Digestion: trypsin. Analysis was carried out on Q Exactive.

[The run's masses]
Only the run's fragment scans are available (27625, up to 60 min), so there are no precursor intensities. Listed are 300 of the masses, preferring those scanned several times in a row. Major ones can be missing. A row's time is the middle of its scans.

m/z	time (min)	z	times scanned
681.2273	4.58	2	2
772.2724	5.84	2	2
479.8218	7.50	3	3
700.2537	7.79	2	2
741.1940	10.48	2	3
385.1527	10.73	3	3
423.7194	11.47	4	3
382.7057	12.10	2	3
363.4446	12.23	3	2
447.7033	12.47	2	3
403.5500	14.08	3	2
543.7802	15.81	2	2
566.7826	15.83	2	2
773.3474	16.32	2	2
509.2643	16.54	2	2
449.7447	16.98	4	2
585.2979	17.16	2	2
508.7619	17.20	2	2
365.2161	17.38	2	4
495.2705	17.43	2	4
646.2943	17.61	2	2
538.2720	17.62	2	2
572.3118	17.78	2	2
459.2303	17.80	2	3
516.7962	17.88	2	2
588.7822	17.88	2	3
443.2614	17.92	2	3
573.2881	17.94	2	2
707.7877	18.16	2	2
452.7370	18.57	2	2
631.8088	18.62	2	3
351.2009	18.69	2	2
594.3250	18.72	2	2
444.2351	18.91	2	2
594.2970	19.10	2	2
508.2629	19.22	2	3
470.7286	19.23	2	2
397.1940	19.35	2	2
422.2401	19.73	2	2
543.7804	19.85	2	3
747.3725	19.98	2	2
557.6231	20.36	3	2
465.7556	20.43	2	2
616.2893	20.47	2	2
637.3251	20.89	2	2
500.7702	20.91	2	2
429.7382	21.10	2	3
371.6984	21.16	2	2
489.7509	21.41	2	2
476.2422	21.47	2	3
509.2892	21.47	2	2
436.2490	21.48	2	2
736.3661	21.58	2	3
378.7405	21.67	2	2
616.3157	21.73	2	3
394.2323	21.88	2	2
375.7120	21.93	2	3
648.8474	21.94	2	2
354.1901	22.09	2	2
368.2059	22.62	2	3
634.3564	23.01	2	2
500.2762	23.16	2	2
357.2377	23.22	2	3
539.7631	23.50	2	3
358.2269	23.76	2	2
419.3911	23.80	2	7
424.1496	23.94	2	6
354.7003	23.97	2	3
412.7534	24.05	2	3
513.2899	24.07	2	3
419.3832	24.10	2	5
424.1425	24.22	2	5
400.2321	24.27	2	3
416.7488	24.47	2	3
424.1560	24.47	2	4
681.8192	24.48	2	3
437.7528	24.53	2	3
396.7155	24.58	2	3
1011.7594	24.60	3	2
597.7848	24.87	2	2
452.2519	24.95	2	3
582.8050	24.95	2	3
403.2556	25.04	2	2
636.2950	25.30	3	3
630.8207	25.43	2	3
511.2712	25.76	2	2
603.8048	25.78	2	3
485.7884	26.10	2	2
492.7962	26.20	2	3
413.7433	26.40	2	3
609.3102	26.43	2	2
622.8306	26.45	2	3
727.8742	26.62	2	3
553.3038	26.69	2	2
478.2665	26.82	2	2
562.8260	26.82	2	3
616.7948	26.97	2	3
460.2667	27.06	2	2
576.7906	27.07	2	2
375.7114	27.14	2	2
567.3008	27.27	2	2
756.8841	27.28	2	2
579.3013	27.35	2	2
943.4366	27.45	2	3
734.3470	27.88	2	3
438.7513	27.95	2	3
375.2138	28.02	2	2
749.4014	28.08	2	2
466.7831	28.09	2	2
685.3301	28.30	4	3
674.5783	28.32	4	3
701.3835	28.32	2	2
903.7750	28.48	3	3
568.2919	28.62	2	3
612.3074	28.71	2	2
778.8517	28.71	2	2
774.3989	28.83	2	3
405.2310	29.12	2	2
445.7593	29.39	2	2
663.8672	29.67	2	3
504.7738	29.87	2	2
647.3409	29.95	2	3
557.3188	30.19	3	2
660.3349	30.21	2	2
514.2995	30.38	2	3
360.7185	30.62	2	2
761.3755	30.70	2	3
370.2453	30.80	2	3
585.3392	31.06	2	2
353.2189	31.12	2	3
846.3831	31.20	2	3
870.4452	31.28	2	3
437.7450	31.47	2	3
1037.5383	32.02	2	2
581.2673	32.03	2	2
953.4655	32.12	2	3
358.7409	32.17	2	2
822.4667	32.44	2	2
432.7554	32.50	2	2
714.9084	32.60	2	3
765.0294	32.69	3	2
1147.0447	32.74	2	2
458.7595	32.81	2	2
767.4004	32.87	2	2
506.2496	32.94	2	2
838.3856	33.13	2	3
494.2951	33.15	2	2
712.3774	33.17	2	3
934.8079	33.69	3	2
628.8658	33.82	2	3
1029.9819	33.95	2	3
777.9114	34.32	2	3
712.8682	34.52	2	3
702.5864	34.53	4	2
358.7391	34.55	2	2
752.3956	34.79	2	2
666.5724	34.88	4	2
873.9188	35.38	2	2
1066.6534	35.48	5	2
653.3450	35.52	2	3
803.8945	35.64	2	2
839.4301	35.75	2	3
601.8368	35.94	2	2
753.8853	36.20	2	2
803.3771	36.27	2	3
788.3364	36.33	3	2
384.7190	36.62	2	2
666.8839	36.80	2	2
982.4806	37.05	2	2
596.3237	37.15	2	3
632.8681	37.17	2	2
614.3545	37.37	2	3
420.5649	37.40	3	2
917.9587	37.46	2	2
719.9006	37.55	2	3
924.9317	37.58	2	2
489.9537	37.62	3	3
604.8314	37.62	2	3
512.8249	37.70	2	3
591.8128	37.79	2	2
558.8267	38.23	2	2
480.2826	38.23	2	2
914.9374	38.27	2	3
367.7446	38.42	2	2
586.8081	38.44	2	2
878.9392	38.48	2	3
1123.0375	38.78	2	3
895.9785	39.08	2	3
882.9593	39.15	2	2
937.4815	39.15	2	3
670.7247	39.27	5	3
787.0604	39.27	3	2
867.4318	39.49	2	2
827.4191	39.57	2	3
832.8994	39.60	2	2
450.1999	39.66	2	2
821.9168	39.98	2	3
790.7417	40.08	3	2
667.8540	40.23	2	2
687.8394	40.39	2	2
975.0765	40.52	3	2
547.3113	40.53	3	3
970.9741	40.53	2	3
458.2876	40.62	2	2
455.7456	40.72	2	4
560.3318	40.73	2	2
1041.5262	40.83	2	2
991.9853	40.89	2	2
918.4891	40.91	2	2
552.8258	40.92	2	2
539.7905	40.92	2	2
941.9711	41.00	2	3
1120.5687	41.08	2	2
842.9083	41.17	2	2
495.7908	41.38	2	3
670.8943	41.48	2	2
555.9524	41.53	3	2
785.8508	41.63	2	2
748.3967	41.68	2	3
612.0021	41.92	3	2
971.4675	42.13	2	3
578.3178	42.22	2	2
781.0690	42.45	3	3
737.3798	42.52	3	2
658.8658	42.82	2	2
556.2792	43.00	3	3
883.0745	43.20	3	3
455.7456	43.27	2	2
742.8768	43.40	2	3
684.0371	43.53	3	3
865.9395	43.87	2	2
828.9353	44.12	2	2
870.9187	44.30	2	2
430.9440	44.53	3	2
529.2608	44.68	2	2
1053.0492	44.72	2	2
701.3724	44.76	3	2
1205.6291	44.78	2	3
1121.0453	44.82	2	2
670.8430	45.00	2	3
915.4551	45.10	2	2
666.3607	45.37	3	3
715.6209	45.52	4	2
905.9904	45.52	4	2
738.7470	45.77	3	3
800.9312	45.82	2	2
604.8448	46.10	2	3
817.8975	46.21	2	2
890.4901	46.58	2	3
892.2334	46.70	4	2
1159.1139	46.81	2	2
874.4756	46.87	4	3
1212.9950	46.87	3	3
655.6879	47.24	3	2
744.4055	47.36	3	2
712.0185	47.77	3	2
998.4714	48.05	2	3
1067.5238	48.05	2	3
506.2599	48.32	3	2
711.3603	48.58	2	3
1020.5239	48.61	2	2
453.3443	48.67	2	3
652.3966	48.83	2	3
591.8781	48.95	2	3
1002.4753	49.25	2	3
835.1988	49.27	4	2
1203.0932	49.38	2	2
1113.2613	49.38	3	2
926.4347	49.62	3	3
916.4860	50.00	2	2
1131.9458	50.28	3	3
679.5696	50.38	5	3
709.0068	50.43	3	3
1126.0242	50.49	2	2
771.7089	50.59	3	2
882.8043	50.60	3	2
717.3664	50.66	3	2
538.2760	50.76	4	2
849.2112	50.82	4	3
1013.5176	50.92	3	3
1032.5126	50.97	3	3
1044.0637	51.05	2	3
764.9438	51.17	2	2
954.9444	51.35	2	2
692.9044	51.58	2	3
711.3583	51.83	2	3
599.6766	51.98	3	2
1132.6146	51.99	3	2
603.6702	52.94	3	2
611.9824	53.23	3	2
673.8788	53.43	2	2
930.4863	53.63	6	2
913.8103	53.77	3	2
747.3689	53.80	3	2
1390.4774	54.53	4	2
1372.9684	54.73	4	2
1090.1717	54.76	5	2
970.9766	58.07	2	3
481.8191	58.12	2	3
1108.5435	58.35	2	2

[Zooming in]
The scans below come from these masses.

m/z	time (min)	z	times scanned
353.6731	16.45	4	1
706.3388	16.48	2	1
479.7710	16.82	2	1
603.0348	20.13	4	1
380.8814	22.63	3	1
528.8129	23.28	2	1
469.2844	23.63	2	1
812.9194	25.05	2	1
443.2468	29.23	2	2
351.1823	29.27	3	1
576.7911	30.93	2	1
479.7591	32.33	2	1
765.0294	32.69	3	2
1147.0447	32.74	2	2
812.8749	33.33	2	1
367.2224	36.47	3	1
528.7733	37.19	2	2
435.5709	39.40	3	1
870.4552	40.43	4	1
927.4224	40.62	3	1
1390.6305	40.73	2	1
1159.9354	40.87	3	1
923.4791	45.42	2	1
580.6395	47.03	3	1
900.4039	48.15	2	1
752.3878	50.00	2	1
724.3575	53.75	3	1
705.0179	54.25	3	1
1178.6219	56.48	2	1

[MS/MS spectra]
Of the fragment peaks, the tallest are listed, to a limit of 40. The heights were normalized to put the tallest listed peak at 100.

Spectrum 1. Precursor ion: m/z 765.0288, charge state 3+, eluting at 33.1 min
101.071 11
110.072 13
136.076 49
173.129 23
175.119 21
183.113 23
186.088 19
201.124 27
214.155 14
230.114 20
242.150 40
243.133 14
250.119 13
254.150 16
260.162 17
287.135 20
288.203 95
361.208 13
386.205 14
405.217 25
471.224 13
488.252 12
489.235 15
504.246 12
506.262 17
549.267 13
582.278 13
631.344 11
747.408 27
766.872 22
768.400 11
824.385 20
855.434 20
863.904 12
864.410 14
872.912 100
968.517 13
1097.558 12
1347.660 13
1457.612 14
Proposed sequence: VTANYPDGQSYELSHEVDLR [high, 99%]
Identified fragments:
872.912: y15^2+
288.203: y2
136.076: imm Y
201.124: b2
183.113: b2-H2O
173.129: a2
766.872: y13^2+
175.119: y1
855.434: y7
824.385: y14^2+
287.135: int. TAN
186.088: int. AN
254.150: b3-H2O
243.133: int. EL
386.205: b4
864.410: y15-H2O^2+ iso1
549.267: b5
968.517: y8
110.072: imm H
1347.660: y11
1097.558: y9
863.904: y15-H2O^2+
101.071: imm Q
768.400: y6
631.344: y5

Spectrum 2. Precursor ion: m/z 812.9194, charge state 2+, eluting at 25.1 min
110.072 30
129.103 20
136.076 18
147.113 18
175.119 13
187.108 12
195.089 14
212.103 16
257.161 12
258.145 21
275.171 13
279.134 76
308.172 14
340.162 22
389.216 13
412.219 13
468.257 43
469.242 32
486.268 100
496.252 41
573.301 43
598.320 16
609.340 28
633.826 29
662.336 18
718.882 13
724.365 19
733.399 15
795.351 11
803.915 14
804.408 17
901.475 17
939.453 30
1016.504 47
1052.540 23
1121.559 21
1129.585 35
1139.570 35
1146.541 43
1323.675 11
Proposed sequence: STLGHLDSGALSPNQK [high, 99%]
Identified fragments:
486.268: y4
1016.504: y10
573.301: y5
468.257: y4-H2O
496.252: b5
1139.570: b12
1129.585: y11
469.242: y4-NH3
110.072: imm H
939.453: b10
633.826: y12^2+
609.340: b6
1052.540: b11
340.162: int. PNQ
258.145: y2-NH3
1121.559: b12-H2O
129.103: y1-H2O
724.365: b7
147.113: y1
662.336: y13^2+
901.475: y9
804.408: prec-NH3^2+
212.103: int. PN
195.089: int. GH
803.915: prec-H2O^2+
308.172: int. LGH
412.219: int. LSPN
275.171: y2
389.216: y3
718.882: y14^2+
257.161: y2-H2O
1323.675: y13

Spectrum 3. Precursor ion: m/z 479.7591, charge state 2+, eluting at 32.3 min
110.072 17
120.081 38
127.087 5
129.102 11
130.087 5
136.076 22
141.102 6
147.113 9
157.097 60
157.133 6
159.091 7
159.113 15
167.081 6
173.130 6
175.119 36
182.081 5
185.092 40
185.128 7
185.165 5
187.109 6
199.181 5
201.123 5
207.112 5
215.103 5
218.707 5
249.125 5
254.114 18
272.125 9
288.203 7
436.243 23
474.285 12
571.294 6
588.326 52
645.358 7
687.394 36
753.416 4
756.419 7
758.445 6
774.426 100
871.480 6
Proposed sequence: SPSVNWLR [high, 99%]
Identified fragments:
774.426: y6
157.097: a2
588.326: y4
185.092: b2
687.394: y5
175.119: y1
436.243: y7^2+
254.114: b3-H2O
159.113: int. SV-CO
474.285: y3
272.125: b3
288.203: y2
756.419: y6-H2O
159.091: imm W
167.081: b2-H2O
871.480: y7
571.294: y4-NH3
187.109: int. SV

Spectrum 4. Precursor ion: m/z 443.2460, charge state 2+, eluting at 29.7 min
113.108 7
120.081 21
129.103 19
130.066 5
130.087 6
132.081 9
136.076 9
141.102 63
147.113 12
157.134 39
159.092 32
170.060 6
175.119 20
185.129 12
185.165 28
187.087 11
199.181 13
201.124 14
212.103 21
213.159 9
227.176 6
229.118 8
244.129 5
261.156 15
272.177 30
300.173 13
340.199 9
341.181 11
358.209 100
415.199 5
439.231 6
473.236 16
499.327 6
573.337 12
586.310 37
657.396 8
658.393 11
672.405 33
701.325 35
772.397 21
Proposed sequence: IWLDPNK [high, 99%]
Identified fragments:
358.209: y3
159.092: imm W
272.177: a2
212.103: int. PN
772.397: y6
129.103: y1-H2O
473.236: y4
261.156: y2
201.124: int. LD-CO
300.173: b2
147.113: y1
341.181: y3-NH3
340.199: y3-H2O
229.118: int. LD
130.087: y1-NH3
415.199: int. WLD
244.129: y2-NH3

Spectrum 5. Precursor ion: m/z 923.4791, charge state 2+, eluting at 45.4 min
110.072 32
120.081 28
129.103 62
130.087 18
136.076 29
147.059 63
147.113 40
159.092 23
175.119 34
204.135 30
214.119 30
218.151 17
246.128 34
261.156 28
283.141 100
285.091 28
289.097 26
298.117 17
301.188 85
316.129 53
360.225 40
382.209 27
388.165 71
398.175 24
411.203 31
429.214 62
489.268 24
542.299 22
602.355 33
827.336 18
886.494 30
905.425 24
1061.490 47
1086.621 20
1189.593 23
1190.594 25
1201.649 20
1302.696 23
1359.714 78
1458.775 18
Proposed sequence: VNC[Propionamide]VGTDSINAVLEAAAK [high, 99%]
Identified fragments:
1359.714: y14
388.165: b3
129.103: y1-H2O
360.225: y4
147.113: y1
602.355: y6
886.494: y9
214.119: b2
489.268: y5
1302.696: y13
1201.649: y12
1086.621: y11
130.087: y1-NH3
1458.775: y15
218.151: y2

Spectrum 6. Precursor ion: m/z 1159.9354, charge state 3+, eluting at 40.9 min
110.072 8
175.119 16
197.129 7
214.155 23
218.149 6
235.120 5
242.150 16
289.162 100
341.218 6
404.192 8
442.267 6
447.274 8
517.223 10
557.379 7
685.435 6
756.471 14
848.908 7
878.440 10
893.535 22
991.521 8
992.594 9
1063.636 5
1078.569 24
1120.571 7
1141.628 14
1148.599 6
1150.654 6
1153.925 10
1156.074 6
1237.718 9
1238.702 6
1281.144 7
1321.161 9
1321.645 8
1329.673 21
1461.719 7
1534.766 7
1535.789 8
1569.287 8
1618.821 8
Proposed sequence: QIVTLTYPHIGNVGTNASDEESSAVHAQGLVIR at M+1 [high, 99%]
Identified fragments:
214.155: a2
893.535: y8
1329.673: y26^2+
242.150: b2
175.119: y1
756.471: y7
1153.925: prec-NH3^3+
992.594: y9
1321.161: y26-NH3^2+
1237.718: y12
447.274: y8^2+
991.521: b19^2+
110.072: imm H
1281.144: y25^2+
1461.719: y28^2+
557.379: y5
341.218: b3
685.435: y6
1156.074: y23^2+
442.267: b4
1150.654: y11
1063.636: y10
235.120: int. PH

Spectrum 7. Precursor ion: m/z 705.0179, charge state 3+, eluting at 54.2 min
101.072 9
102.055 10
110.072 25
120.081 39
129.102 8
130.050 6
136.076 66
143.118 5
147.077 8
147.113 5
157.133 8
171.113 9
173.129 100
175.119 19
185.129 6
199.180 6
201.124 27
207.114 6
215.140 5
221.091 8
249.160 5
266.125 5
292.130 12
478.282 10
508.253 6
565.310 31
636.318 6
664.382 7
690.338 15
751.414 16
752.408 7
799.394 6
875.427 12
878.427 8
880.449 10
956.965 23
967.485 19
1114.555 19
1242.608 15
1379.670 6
Proposed sequence: SLYGALEHQFSESVSGFVR [high, 99%]
Identified fragments:
173.129: a2
136.076: imm Y
120.081: imm F
565.310: y5
201.124: b2
110.072: imm H
956.965: y17^2+
967.485: y9
175.119: y1
1114.555: y10
751.414: y7
1242.608: y11
690.338: y12^2+
292.130: int. YGA
875.427: y16^2+
102.055: imm E
880.449: y8
478.282: y4
101.072: imm Q
221.091: int. YG
157.133: int. AL-CO
664.382: y6
1379.670: y12
185.129: int. AL
508.253: int. LEHQ
266.125: int. HQ

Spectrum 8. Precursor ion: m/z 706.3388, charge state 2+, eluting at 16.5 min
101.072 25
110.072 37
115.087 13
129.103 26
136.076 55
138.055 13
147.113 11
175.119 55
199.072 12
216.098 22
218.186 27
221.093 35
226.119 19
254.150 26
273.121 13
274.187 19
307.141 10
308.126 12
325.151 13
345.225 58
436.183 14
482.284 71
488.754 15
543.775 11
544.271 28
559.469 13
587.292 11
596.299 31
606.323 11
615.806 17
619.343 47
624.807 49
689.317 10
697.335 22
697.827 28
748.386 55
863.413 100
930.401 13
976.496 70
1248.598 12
Proposed sequence: YGSQIDEHHAVR [low, 50%] or YGSQLDEHHAVR [low, 50%]
The I/L forms fit the peaks equally well.
Identified fragments, taking the likeliest candidate:
863.413: y7
482.284: y4
976.496: y8
345.225: y3
175.119: y1
748.386: y6
136.076: imm Y
624.807: y11^2+
619.343: y5
110.072: imm H
221.093: b2
596.299: y10^2+
544.271: y9-NH3^2+
697.827: prec-NH3^2+
101.072: imm Q
216.098: int. SQ
697.335: prec-H2O^2+
274.187: y2
615.806: y11-H2O^2+
488.754: y8^2+
436.183: b4
273.121: int. GSQ
930.401: b8
308.126: b3
543.775: y9-H2O^2+
587.292: y10-H2O^2+

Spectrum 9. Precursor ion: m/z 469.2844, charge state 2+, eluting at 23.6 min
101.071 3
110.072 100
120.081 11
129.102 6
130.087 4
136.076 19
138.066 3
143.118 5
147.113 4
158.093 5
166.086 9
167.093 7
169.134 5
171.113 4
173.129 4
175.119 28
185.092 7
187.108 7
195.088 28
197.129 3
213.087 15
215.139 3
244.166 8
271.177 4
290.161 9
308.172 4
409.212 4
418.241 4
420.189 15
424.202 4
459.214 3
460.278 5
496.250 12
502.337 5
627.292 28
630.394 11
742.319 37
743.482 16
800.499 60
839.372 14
Proposed sequence: HGLQTLLR [high, 99%]
Identified fragments:
110.072: imm H
800.499: y7
175.119: y1
195.088: b2
743.482: y6
630.394: y5
290.161: b3-H2O
167.093: a2
158.093: y1-NH3
460.278: prec-H2O^2+
502.337: y4
143.118: int. GL-CO
308.172: b3
171.113: int. GL
271.177: y2-NH3
215.139: int. TL
101.071: imm Q
Likely co-fragmented peptide: VPDMSAYR, 2+, precursor 469.72. Ions: b2 197.129, y4 496.250, y5 627.292, y6 742.319, y7 839.372

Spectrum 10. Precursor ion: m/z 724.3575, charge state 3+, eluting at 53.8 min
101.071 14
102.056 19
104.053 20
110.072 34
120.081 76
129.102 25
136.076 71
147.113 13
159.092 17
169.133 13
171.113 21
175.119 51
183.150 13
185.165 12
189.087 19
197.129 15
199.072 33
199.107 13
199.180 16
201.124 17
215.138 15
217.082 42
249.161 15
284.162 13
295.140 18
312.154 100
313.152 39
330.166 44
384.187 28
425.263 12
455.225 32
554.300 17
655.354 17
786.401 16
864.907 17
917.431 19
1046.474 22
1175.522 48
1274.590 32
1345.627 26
Proposed sequence: DTLLPTNAAVEEMMTELHR [high, 99%]
Identified fragments:
312.154: b3-H2O
175.119: y1
1175.522: y9
330.166: b3
217.082: b2
313.152: int. PTN
110.072: imm H
199.072: b2-H2O
1274.590: y10
455.225: int. PTNAA
384.187: int. PTNA
1345.627: y11
1046.474: y8
171.113: int. AV
104.053: imm M
102.056: imm E
917.431: y7
189.087: a2
295.140: int. PTN-H2O
554.300: y4
655.354: y5
864.907: y15^2+
786.401: y6
215.138: int. TL
197.129: int. TL-H2O
199.107: int. PT
425.263: y3

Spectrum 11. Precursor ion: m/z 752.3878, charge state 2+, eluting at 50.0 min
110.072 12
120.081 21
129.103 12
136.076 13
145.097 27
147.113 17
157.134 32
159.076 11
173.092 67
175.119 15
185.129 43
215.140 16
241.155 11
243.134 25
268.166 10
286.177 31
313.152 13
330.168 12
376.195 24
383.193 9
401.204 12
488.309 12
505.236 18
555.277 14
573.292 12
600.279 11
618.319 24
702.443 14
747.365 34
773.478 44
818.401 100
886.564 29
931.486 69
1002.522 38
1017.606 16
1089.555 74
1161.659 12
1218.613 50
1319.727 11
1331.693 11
Proposed sequence: TALESAIAELEGGSR [high, 99%]
Identified fragments:
818.401: y8
1089.555: y11
931.486: y9
173.092: b2
185.129: int. AL
1002.522: y10
747.365: y7
157.134: int. AL-CO
286.177: b3
145.097: a2
243.134: int. LE
376.195: y4
618.319: y6
505.236: y5
215.140: int. LE-CO
175.119: y1
555.277: b6-H2O
401.204: int. ALES
573.292: b6
330.168: int. LES
1331.693: y13
159.076: int. SA
268.166: b3-H2O

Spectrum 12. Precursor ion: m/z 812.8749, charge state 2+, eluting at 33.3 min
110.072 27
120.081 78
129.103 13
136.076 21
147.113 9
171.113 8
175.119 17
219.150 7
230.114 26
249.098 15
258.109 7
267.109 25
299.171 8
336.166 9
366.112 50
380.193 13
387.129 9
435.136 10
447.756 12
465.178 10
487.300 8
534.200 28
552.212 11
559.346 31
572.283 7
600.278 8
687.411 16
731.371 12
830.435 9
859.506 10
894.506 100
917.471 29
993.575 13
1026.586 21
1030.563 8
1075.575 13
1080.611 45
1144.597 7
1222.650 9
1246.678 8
Proposed sequence: AM[Oxidation]M[Oxidation]DNLSVEDVVNR [high, 99%]
Identified fragments:
366.112: b3
917.471: y8
175.119: y1
731.371: y6
830.435: y7
487.300: y4
1030.563: y9
1144.597: y10

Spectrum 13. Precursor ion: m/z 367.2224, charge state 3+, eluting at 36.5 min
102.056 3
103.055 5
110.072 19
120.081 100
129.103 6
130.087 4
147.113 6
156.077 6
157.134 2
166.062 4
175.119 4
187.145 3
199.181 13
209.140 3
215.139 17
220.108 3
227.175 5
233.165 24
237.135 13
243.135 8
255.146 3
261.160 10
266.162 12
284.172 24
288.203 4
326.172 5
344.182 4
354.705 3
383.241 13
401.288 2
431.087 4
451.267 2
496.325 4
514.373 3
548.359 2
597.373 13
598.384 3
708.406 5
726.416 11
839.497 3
Proposed sequence: FLLETIVHK [high, 99%]
Identified fragments:
120.081: imm F
284.172: y2
233.165: a2
110.072: imm H
215.139: int. TI
237.135: int. VH
199.181: int. LL-CO
383.241: y3
597.373: y5
266.162: y2-H2O
726.416: y6
261.160: b2
243.135: int. LE
129.103: y1-H2O
147.113: y1
708.406: y6-H2O
227.175: int. LL
326.172: int. LET-H2O
344.182: int. LET
130.087: y1-NH3
496.325: y4
102.056: imm E
187.145: int. TI-CO
354.705: y6-H2O^2+
839.497: y7
209.140: int. VH-CO
451.267: int. TIVH

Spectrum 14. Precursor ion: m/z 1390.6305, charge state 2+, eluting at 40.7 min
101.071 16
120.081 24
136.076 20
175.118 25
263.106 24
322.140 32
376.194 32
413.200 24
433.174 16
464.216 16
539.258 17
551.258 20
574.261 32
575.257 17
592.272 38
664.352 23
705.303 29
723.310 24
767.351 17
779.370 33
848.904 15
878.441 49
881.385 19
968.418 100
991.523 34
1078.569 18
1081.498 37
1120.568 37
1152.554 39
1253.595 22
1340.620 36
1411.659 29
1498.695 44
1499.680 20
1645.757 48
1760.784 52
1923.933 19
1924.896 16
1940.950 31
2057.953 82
Proposed sequence: AAQTGYMPTVDFSASTAISNNNYGGSR [high, 99%]
Identified fragments:
968.418: y9
2057.953: y20
1760.784: y17
1645.757: y16
1498.695: y15
592.272: b6
1081.498: y10
1340.620: y13
574.261: b6-H2O
376.194: y4
322.140: int. TGY
705.303: b7-H2O
1411.659: y14
175.118: y1
120.081: imm F
723.310: b7
413.200: int. PTVD
1253.595: y12
136.076: imm Y
881.385: y8
767.351: y7
539.258: y5
101.071: imm Q

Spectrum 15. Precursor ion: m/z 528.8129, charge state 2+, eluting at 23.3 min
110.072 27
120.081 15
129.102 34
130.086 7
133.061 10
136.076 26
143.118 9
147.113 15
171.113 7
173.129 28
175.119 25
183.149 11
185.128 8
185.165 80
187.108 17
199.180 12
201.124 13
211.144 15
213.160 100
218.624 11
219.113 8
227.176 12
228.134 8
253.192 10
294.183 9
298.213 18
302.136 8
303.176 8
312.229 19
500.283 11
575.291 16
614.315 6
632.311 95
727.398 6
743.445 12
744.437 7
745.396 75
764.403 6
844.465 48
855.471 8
Proposed sequence: VLVIGGSQGAR [high, 99%]
Identified fragments:
213.160: b2
632.311: y7
185.165: a2
745.396: y8
844.465: y9
175.119: y1
312.229: b3
575.291: y6
143.118: int. IG-CO
303.176: y3
228.134: int. IGG
171.113: int. IG

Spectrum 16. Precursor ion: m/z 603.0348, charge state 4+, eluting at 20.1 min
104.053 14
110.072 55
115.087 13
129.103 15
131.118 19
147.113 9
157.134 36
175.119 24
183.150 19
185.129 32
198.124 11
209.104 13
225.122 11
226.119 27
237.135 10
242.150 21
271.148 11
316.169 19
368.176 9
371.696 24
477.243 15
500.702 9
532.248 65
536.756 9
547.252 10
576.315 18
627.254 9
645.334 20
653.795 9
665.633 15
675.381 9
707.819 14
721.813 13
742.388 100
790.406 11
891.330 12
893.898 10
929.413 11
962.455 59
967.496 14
Proposed sequence: ALMVHAGGDNHSDHPQPLGGGGER [fairly high, 90%]
Identified fragments:
742.388: y8
532.248: y6
110.072: imm H
157.134: a2
185.129: b2
226.119: int. PQ
175.119: y1
371.696: y8^2+
645.334: y7
316.169: b3
665.633: y20^3+
104.053: imm M
967.496: y10
721.813: b14^2+
209.104: int. HA
929.413: y19^2+
198.124: int. PQ-CO
237.135: int. VH
893.898: y18^2+
368.176: int. MVH

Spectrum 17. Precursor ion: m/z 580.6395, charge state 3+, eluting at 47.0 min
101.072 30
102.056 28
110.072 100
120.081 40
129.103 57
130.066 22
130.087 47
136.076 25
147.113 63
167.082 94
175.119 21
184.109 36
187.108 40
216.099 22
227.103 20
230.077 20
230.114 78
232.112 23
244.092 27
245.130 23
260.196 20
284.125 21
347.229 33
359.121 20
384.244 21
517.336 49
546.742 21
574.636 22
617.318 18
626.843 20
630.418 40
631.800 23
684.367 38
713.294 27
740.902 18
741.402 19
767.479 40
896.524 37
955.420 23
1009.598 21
Proposed sequence: QMLDNELEHLGISLK [high, 99%]
Identified fragments:
110.072: imm H
147.113: y1
129.103: y1-H2O
517.336: y5
130.087: y1-NH3
767.479: y7
630.418: y6
684.367: y12^2+
896.524: y8
347.229: y3
101.072: a1
102.056: imm E
244.092: int. NE
713.294: b6-H2O
631.800: b11-H2O^2+
955.420: b8-H2O
232.112: a2
216.099: int. NE-CO
574.636: prec-H2O^3+
384.244: y7^2+
546.742: b9-H2O^2+
1009.598: y9
626.843: y11^2+
260.196: y2
230.077: int. DN
359.121: int. DNE
741.402: y13^2+ iso1
740.902: y13^2+

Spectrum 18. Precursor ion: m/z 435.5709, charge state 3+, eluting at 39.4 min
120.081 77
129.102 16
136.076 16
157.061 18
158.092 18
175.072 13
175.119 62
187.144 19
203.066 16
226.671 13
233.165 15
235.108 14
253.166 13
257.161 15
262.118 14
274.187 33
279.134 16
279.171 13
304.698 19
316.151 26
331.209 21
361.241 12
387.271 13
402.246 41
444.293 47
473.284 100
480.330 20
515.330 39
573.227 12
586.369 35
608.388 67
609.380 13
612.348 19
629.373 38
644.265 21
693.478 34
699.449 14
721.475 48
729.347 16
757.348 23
Proposed sequence: SDLFNVNAGIVR [high, 99%]
Identified fragments:
120.081: imm F
175.119: y1
444.293: y4
515.330: y5
629.373: y6
274.187: y2
316.151: b3
612.348: y6-NH3
158.092: y1-NH3
203.066: b2
257.161: y2-NH3
387.271: y3
175.072: a2

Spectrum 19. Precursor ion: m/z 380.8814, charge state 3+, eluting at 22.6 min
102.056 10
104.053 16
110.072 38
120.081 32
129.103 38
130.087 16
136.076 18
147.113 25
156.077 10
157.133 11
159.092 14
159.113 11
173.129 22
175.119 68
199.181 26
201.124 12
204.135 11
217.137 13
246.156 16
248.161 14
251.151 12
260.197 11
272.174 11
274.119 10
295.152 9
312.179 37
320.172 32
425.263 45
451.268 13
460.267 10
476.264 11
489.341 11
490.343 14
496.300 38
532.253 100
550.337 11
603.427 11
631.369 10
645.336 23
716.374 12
Proposed sequence: RYPDLALHR [high, 99%]
Identified fragments:
532.253: b4
175.119: y1
425.263: y3
110.072: imm H
496.300: y4
312.179: y2
320.172: b2
645.336: b5
136.076: imm Y
251.151: int. LH
716.374: b6
295.152: y2-NH3

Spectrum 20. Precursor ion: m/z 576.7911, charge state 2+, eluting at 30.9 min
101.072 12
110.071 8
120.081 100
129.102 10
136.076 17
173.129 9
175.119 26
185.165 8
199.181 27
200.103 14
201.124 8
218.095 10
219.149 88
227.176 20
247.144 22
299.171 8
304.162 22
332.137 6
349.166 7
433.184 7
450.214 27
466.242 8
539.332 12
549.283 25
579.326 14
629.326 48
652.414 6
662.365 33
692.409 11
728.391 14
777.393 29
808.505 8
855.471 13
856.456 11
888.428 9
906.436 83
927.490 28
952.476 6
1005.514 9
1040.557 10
Proposed sequence: FVEDLVTC[Propionamide]R [high, 99%]
Identified fragments:
120.081: imm F
219.149: a2
906.436: y7
662.365: y5
777.393: y6
450.214: y3
175.119: y1
549.283: y4
247.144: b2
888.428: y7-H2O
1005.514: y8
173.129: int. VT-CO
201.124: int. VT
349.166: y2
433.184: y3-NH3
332.137: y2-NH3

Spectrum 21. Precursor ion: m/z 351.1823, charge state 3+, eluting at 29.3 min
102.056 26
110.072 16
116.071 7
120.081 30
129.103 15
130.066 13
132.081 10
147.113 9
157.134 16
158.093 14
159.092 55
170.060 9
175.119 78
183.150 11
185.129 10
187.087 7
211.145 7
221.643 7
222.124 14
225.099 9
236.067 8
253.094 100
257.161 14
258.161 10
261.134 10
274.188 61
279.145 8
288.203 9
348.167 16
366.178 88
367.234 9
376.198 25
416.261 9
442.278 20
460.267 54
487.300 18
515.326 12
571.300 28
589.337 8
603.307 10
Proposed sequence: DHLPEWVR [fairly high, 90%]
Identified fragments:
253.094: b2
366.178: b3
175.119: y1
274.188: y2
159.092: imm W
460.267: y3
571.300: y4-H2O
102.056: imm E
110.072: imm H
348.167: b3-H2O
222.124: y3-NH3^2+
158.093: y1-NH3
257.161: y2-NH3
183.150: int. LP-CO
225.099: a2
211.145: int. LP

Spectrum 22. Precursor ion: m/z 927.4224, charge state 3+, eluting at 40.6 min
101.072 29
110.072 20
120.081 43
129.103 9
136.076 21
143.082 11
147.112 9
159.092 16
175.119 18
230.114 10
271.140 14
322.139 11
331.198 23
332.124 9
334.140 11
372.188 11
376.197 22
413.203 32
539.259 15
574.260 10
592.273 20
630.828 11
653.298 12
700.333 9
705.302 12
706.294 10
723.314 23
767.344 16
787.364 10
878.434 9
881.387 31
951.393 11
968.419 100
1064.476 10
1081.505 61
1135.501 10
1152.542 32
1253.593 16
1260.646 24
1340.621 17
Same neutral mass as scan 14, at another charge and at about the same time. Shared peaks include that scan's y4, y5, y7, y8, y9, y10, y12 and y13.
Proposed sequence: AAQTGYMPTVDFSASTAISNNNYGGSR [high, 99%]
Identified fragments:
968.419: y9
1081.505: y10
120.081: imm F
1152.542: y11
413.203: int. PTVD
881.387: y8
101.072: imm Q
723.314: b7
376.197: y4
136.076: imm Y
592.273: b6
175.119: y1
1340.621: y13
1253.593: y12
767.344: y7
539.259: y5
271.140: b3
705.302: b7-H2O
653.298: y6
143.082: b2
951.393: y9-NH3
372.188: b4
322.139: int. TGY
706.294: b7-NH3
1135.501: b11
1064.476: y10-NH3
230.114: int. QT
574.260: b6-H2O

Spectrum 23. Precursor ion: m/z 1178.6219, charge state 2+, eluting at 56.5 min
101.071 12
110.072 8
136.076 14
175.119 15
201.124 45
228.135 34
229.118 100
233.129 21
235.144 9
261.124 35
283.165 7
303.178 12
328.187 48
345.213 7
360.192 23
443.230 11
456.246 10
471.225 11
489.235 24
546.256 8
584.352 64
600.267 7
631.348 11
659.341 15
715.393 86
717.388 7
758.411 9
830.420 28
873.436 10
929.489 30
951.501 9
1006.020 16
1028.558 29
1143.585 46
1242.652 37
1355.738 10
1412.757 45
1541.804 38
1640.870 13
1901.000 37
Proposed sequence: DLVQPYVEGLVDVVDMPAIQR [high, 99%]
Identified fragments:
229.118: b2
715.393: y6
584.352: y5
328.187: b3
1143.585: y10
201.124: a2
1412.757: y13
1541.804: y14
1901.000: y17
1242.652: y11
261.124: int. PY
228.135: int. VQ
929.489: y8
1028.558: y9
830.420: y7
489.235: int. PYVE
360.192: int. PYV
233.129: int. PY-CO
1006.020: y18-H2O^2+
175.119: y1
659.341: int. PYVEGL
136.076: imm Y
1640.870: y15
303.178: y2
101.071: imm Q
456.246: b4
1355.738: y12
546.256: int. PYVEG

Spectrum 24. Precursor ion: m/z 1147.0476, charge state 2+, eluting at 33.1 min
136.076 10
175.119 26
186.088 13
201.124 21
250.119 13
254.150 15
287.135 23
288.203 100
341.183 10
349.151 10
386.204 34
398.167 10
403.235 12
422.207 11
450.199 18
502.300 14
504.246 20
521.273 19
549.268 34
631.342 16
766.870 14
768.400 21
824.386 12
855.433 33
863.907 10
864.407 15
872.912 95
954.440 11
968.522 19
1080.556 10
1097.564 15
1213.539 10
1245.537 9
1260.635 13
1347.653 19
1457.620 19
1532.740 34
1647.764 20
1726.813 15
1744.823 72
Same neutral mass as scan 1, in a different charge state and at about the same time. The peaks in common include scan 1's y6, y7, y8, y9, y11, y13^2+, y14^2+ and y15^2+.
Proposed sequence: VTANYPDGQSYELSHEVDLR [high, 99%]
Identified fragments:
288.203: y2
872.912: y15^2+
1744.823: y15
1532.740: y13
549.268: b5
386.204: b4
855.433: y7
175.119: y1
287.135: int. TAN
768.400: y6
201.124: b2
1647.764: y14
1347.653: y11
521.273: a5
968.522: y8
450.199: int. TANY
631.342: y5
254.150: b3-H2O
1097.564: y9
1726.813: y15-H2O
864.407: y15-NH3^2+
766.870: y13^2+
502.300: y4
1260.635: y10
186.088: int. AN
403.235: y3
824.386: y14^2+
954.440: y16^2+
398.167: int. PDGQ
863.907: y15-H2O^2+
136.076: imm Y
349.151: int. ANY

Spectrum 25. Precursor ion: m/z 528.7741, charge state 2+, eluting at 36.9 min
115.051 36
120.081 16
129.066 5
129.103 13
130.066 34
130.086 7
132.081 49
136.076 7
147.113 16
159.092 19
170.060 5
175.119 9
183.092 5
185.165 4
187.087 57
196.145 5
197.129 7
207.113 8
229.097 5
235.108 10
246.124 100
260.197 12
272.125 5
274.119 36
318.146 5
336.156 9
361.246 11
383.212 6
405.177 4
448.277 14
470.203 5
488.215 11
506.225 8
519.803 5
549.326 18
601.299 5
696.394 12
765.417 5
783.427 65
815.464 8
Proposed sequence: SWSFTSTLK [fairly high, 95%]
Identified fragments:
246.124: a2
783.427: y7
274.119: b2
159.092: imm W
549.326: y5
147.113: y1
120.081: imm F
448.277: y4
129.103: y1-H2O
696.394: y6
260.197: y2
361.246: y3
235.108: int. SF
336.156: int. SFT
207.113: int. SF-CO
130.086: y1-NH3
383.212: y7-H2O^2+
765.417: y7-H2O
318.146: int. SFT-H2O

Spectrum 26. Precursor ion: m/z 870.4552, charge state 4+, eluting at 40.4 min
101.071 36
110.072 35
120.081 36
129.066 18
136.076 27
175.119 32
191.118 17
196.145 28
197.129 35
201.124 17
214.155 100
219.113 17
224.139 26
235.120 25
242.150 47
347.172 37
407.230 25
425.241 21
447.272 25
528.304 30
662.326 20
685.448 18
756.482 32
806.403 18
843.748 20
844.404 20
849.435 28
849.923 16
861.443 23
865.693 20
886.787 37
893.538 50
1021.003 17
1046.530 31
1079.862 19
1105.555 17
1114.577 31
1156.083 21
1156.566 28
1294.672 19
Proposed sequence: QIVTLTYPHIGNVGTNASDEESSAVHAQGLVIR at M+2 [fairly high, 85%]
Identified fragments:
214.155: a2
893.538: y8
242.150: b2
886.787: y26^3+
101.071: a1
110.072: imm H
756.482: y7
175.119: y1
849.435: y16^2+
136.076: imm Y
224.139: b2-H2O
235.120: int. PH
447.272: y8^2+
1156.083: y23^2+
425.241: b4-NH3
865.693: prec-NH3^4+
685.448: y6
201.124: int. VT
1021.003: y20^2+

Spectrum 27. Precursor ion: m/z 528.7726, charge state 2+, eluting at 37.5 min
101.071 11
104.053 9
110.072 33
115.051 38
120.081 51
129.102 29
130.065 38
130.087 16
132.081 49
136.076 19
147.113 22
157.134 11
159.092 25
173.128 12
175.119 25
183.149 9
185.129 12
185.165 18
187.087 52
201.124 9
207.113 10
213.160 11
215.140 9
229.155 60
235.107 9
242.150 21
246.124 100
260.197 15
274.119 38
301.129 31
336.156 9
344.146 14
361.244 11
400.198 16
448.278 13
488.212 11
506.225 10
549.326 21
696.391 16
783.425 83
Same precursor as scan 25. The peaks in common include scan 25's b2, y1, y2, y3, y4, y5, y6 and y7.
Proposed sequence: SWSFTSTLK [fairly high, 95%]
Identified fragments:
246.124: a2
783.425: y7
120.081: imm F
274.119: b2
129.102: y1-H2O
159.092: imm W
147.113: y1
549.326: y5
696.391: y6
130.087: y1-NH3
260.197: y2
448.278: y4
361.244: y3
207.113: int. SF-CO
235.107: int. SF
336.156: int. SFT
215.140: int. TL

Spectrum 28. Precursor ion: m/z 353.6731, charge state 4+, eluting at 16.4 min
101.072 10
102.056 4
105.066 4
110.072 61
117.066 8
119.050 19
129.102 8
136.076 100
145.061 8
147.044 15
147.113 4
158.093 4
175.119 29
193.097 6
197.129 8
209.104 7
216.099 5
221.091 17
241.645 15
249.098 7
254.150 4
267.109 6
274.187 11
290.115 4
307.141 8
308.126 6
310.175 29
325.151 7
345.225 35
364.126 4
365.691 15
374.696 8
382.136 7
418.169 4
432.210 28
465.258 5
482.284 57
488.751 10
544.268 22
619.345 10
Proposed sequence: YGSQIDEHHAVR [low, 50%] or YGSQLDEHHAVR [low, 50%]
The I/L forms fit the peaks equally well.
Identified fragments, taking the likeliest candidate:
136.076: imm Y
110.072: imm H
482.284: y4
345.225: y3
175.119: y1
310.175: y5^2+
432.210: y7^2+
544.268: y9-NH3^2+
221.091: b2
241.645: y4^2+
365.691: y6-H2O^2+
274.187: y2
101.072: imm Q
619.345: y5
488.751: y8^2+
374.696: y6^2+
145.061: int. GS
117.066: int. GS-CO
382.136: int. DEH
209.104: int. HA
249.098: int. EH-H2O
267.109: int. EH
193.097: a2
308.126: b3
216.099: int. SQ
465.258: y4-NH3
158.093: y1-NH3
290.115: b3-H2O
418.169: b4-H2O
102.056: imm E
364.126: int. DEH-H2O

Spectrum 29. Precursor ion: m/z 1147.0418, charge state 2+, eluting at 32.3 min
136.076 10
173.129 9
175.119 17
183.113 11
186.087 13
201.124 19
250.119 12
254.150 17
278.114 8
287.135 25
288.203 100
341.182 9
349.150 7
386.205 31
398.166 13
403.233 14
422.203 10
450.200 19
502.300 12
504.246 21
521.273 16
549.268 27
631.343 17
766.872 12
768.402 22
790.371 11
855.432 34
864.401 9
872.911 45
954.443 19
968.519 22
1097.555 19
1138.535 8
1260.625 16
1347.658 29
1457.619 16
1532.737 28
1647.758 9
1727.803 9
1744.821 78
Same neutral mass as scan 1, in a different charge state. Shared peaks include scan 1's y5, y6, y7, y8, y9, y11, y13^2+ and y15^2+.
Proposed sequence: VTANYPDGQSYELSHEVDLR [high, 99%]
Identified fragments:
288.203: y2
1744.821: y15
872.911: y15^2+
855.432: y7
386.205: b4
1347.658: y11
1532.737: y13
549.268: b5
287.135: int. TAN
768.402: y6
968.519: y8
1097.555: y9
201.124: b2
954.443: y16^2+
450.200: int. TANY
631.343: y5
175.119: y1
254.150: b3-H2O
521.273: a5
1260.625: y10
403.233: y3
186.087: int. AN
398.166: int. PDGQ
766.872: y13^2+
250.119: int. NY-CO
502.300: y4
183.113: b2-H2O
136.076: imm Y
1647.758: y14
1727.803: y15-NH3
864.401: y15-NH3^2+
173.129: a2
278.114: int. NY
1138.535: prec-NH3^2+
349.150: int. ANY

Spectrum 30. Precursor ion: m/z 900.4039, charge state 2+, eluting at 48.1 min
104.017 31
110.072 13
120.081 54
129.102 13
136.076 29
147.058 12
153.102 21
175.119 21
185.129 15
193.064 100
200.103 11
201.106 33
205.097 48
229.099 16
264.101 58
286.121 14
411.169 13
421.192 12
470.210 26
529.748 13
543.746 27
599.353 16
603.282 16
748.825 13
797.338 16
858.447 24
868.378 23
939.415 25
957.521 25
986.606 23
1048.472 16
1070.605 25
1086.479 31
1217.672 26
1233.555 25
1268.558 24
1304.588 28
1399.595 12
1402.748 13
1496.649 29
Proposed sequence: FGVPMGYGGPHAAFFAC[Propionamide] [high, 99%]
Identified fragments:
193.064: y1
264.101: y2
120.081: imm F
205.097: b2
201.106: int. PM-CO
1496.649: y14
136.076: imm Y
1268.558: y12
229.099: int. PM
1048.472: y10
286.121: int. PMG
748.825: y14^2+
411.169: y3
110.072: imm H
1399.595: y13

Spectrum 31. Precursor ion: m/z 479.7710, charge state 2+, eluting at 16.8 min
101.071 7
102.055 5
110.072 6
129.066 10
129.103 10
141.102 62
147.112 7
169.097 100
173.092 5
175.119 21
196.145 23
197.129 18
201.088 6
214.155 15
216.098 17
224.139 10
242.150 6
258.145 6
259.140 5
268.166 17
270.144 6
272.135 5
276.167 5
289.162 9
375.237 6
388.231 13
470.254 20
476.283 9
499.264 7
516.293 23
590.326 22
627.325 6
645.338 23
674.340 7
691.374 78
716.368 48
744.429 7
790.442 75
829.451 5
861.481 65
Proposed sequence: PAVTNTVTR [high, 99%]
Identified fragments:
169.097: b2
691.374: y6
790.442: y7
861.481: y8
141.102: a2
590.326: y5
175.119: y1
216.098: int. TN
268.166: b3
476.283: y4
375.237: y3
259.140: y2-NH3
276.167: y2

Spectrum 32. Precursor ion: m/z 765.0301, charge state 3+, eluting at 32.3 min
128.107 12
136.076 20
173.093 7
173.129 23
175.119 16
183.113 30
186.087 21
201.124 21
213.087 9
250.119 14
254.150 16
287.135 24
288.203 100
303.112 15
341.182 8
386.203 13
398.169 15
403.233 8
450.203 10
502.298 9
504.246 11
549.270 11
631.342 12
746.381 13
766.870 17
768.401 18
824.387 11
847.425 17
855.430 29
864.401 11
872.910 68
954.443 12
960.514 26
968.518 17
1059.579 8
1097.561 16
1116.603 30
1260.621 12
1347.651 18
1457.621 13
Same neutral mass as scan 29, in a different charge state and at about the same time. The peaks in common include that scan's y7, y8, y9, y10, y11, y13^2+, y15^2+ and y16^2+.
Proposed sequence: VTANYPDGQSYELSHEVDLR [high, 99%]
Identified fragments:
288.203: y2
872.910: y15^2+
183.113: b2-H2O
855.430: y7
287.135: int. TAN
173.129: a2
201.124: b2
186.087: int. AN
136.076: imm Y
1347.651: y11
768.401: y6
968.518: y8
766.870: y13^2+
1097.561: y9
254.150: b3-H2O
175.119: y1
398.169: int. PDGQ
386.203: b4
1260.621: y10
954.443: y16^2+
631.342: y5
549.270: b5
824.387: y14^2+
864.401: y15-NH3^2+
213.087: int. PD
502.298: y4
403.233: y3
173.093: int. TA

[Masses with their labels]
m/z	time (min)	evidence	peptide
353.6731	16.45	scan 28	YGSQIDEHHAVR (I or L uncertain)
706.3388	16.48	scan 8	YGSQIDEHHAVR (I or L uncertain)
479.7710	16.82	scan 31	PAVTNTVTR
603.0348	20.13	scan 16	ALMVHAGGDNHSDHPQPLGGGGER
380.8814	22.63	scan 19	RYPDLALHR
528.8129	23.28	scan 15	VLVIGGSQGAR
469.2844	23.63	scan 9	HGLQTLLR
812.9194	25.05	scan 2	STLGHLDSGALSPNQK
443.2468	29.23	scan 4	IWLDPNK
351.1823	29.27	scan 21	DHLPEWVR
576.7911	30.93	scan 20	FVEDLVTC[Propionamide]R
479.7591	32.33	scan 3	SPSVNWLR
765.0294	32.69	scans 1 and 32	VTANYPDGQSYELSHEVDLR
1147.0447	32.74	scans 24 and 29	VTANYPDGQSYELSHEVDLR
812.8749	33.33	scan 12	AM[Oxidation]M[Oxidation]DNLSVEDVVNR
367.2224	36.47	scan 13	FLLETIVHK
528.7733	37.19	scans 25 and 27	SWSFTSTLK
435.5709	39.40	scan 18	SDLFNVNAGIVR
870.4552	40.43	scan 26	QIVTLTYPHIGNVGTNASDEESSAVHAQGLVIR at M+2
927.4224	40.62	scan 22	AAQTGYMPTVDFSASTAISNNNYGGSR
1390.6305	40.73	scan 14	AAQTGYMPTVDFSASTAISNNNYGGSR
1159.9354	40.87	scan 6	QIVTLTYPHIGNVGTNASDEESSAVHAQGLVIR at M+1
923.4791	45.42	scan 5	VNC[Propionamide]VGTDSINAVLEAAAK
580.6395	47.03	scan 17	QMLDNELEHLGISLK
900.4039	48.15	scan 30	FGVPMGYGGPHAAFFAC[Propionamide]
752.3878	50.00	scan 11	TALESAIAELEGGSR
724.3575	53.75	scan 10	DTLLPTNAAVEEMMTELHR
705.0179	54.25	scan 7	SLYGALEHQFSESVSGFVR
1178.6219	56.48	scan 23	DLVQPYVEGLVDVVDMPAIQR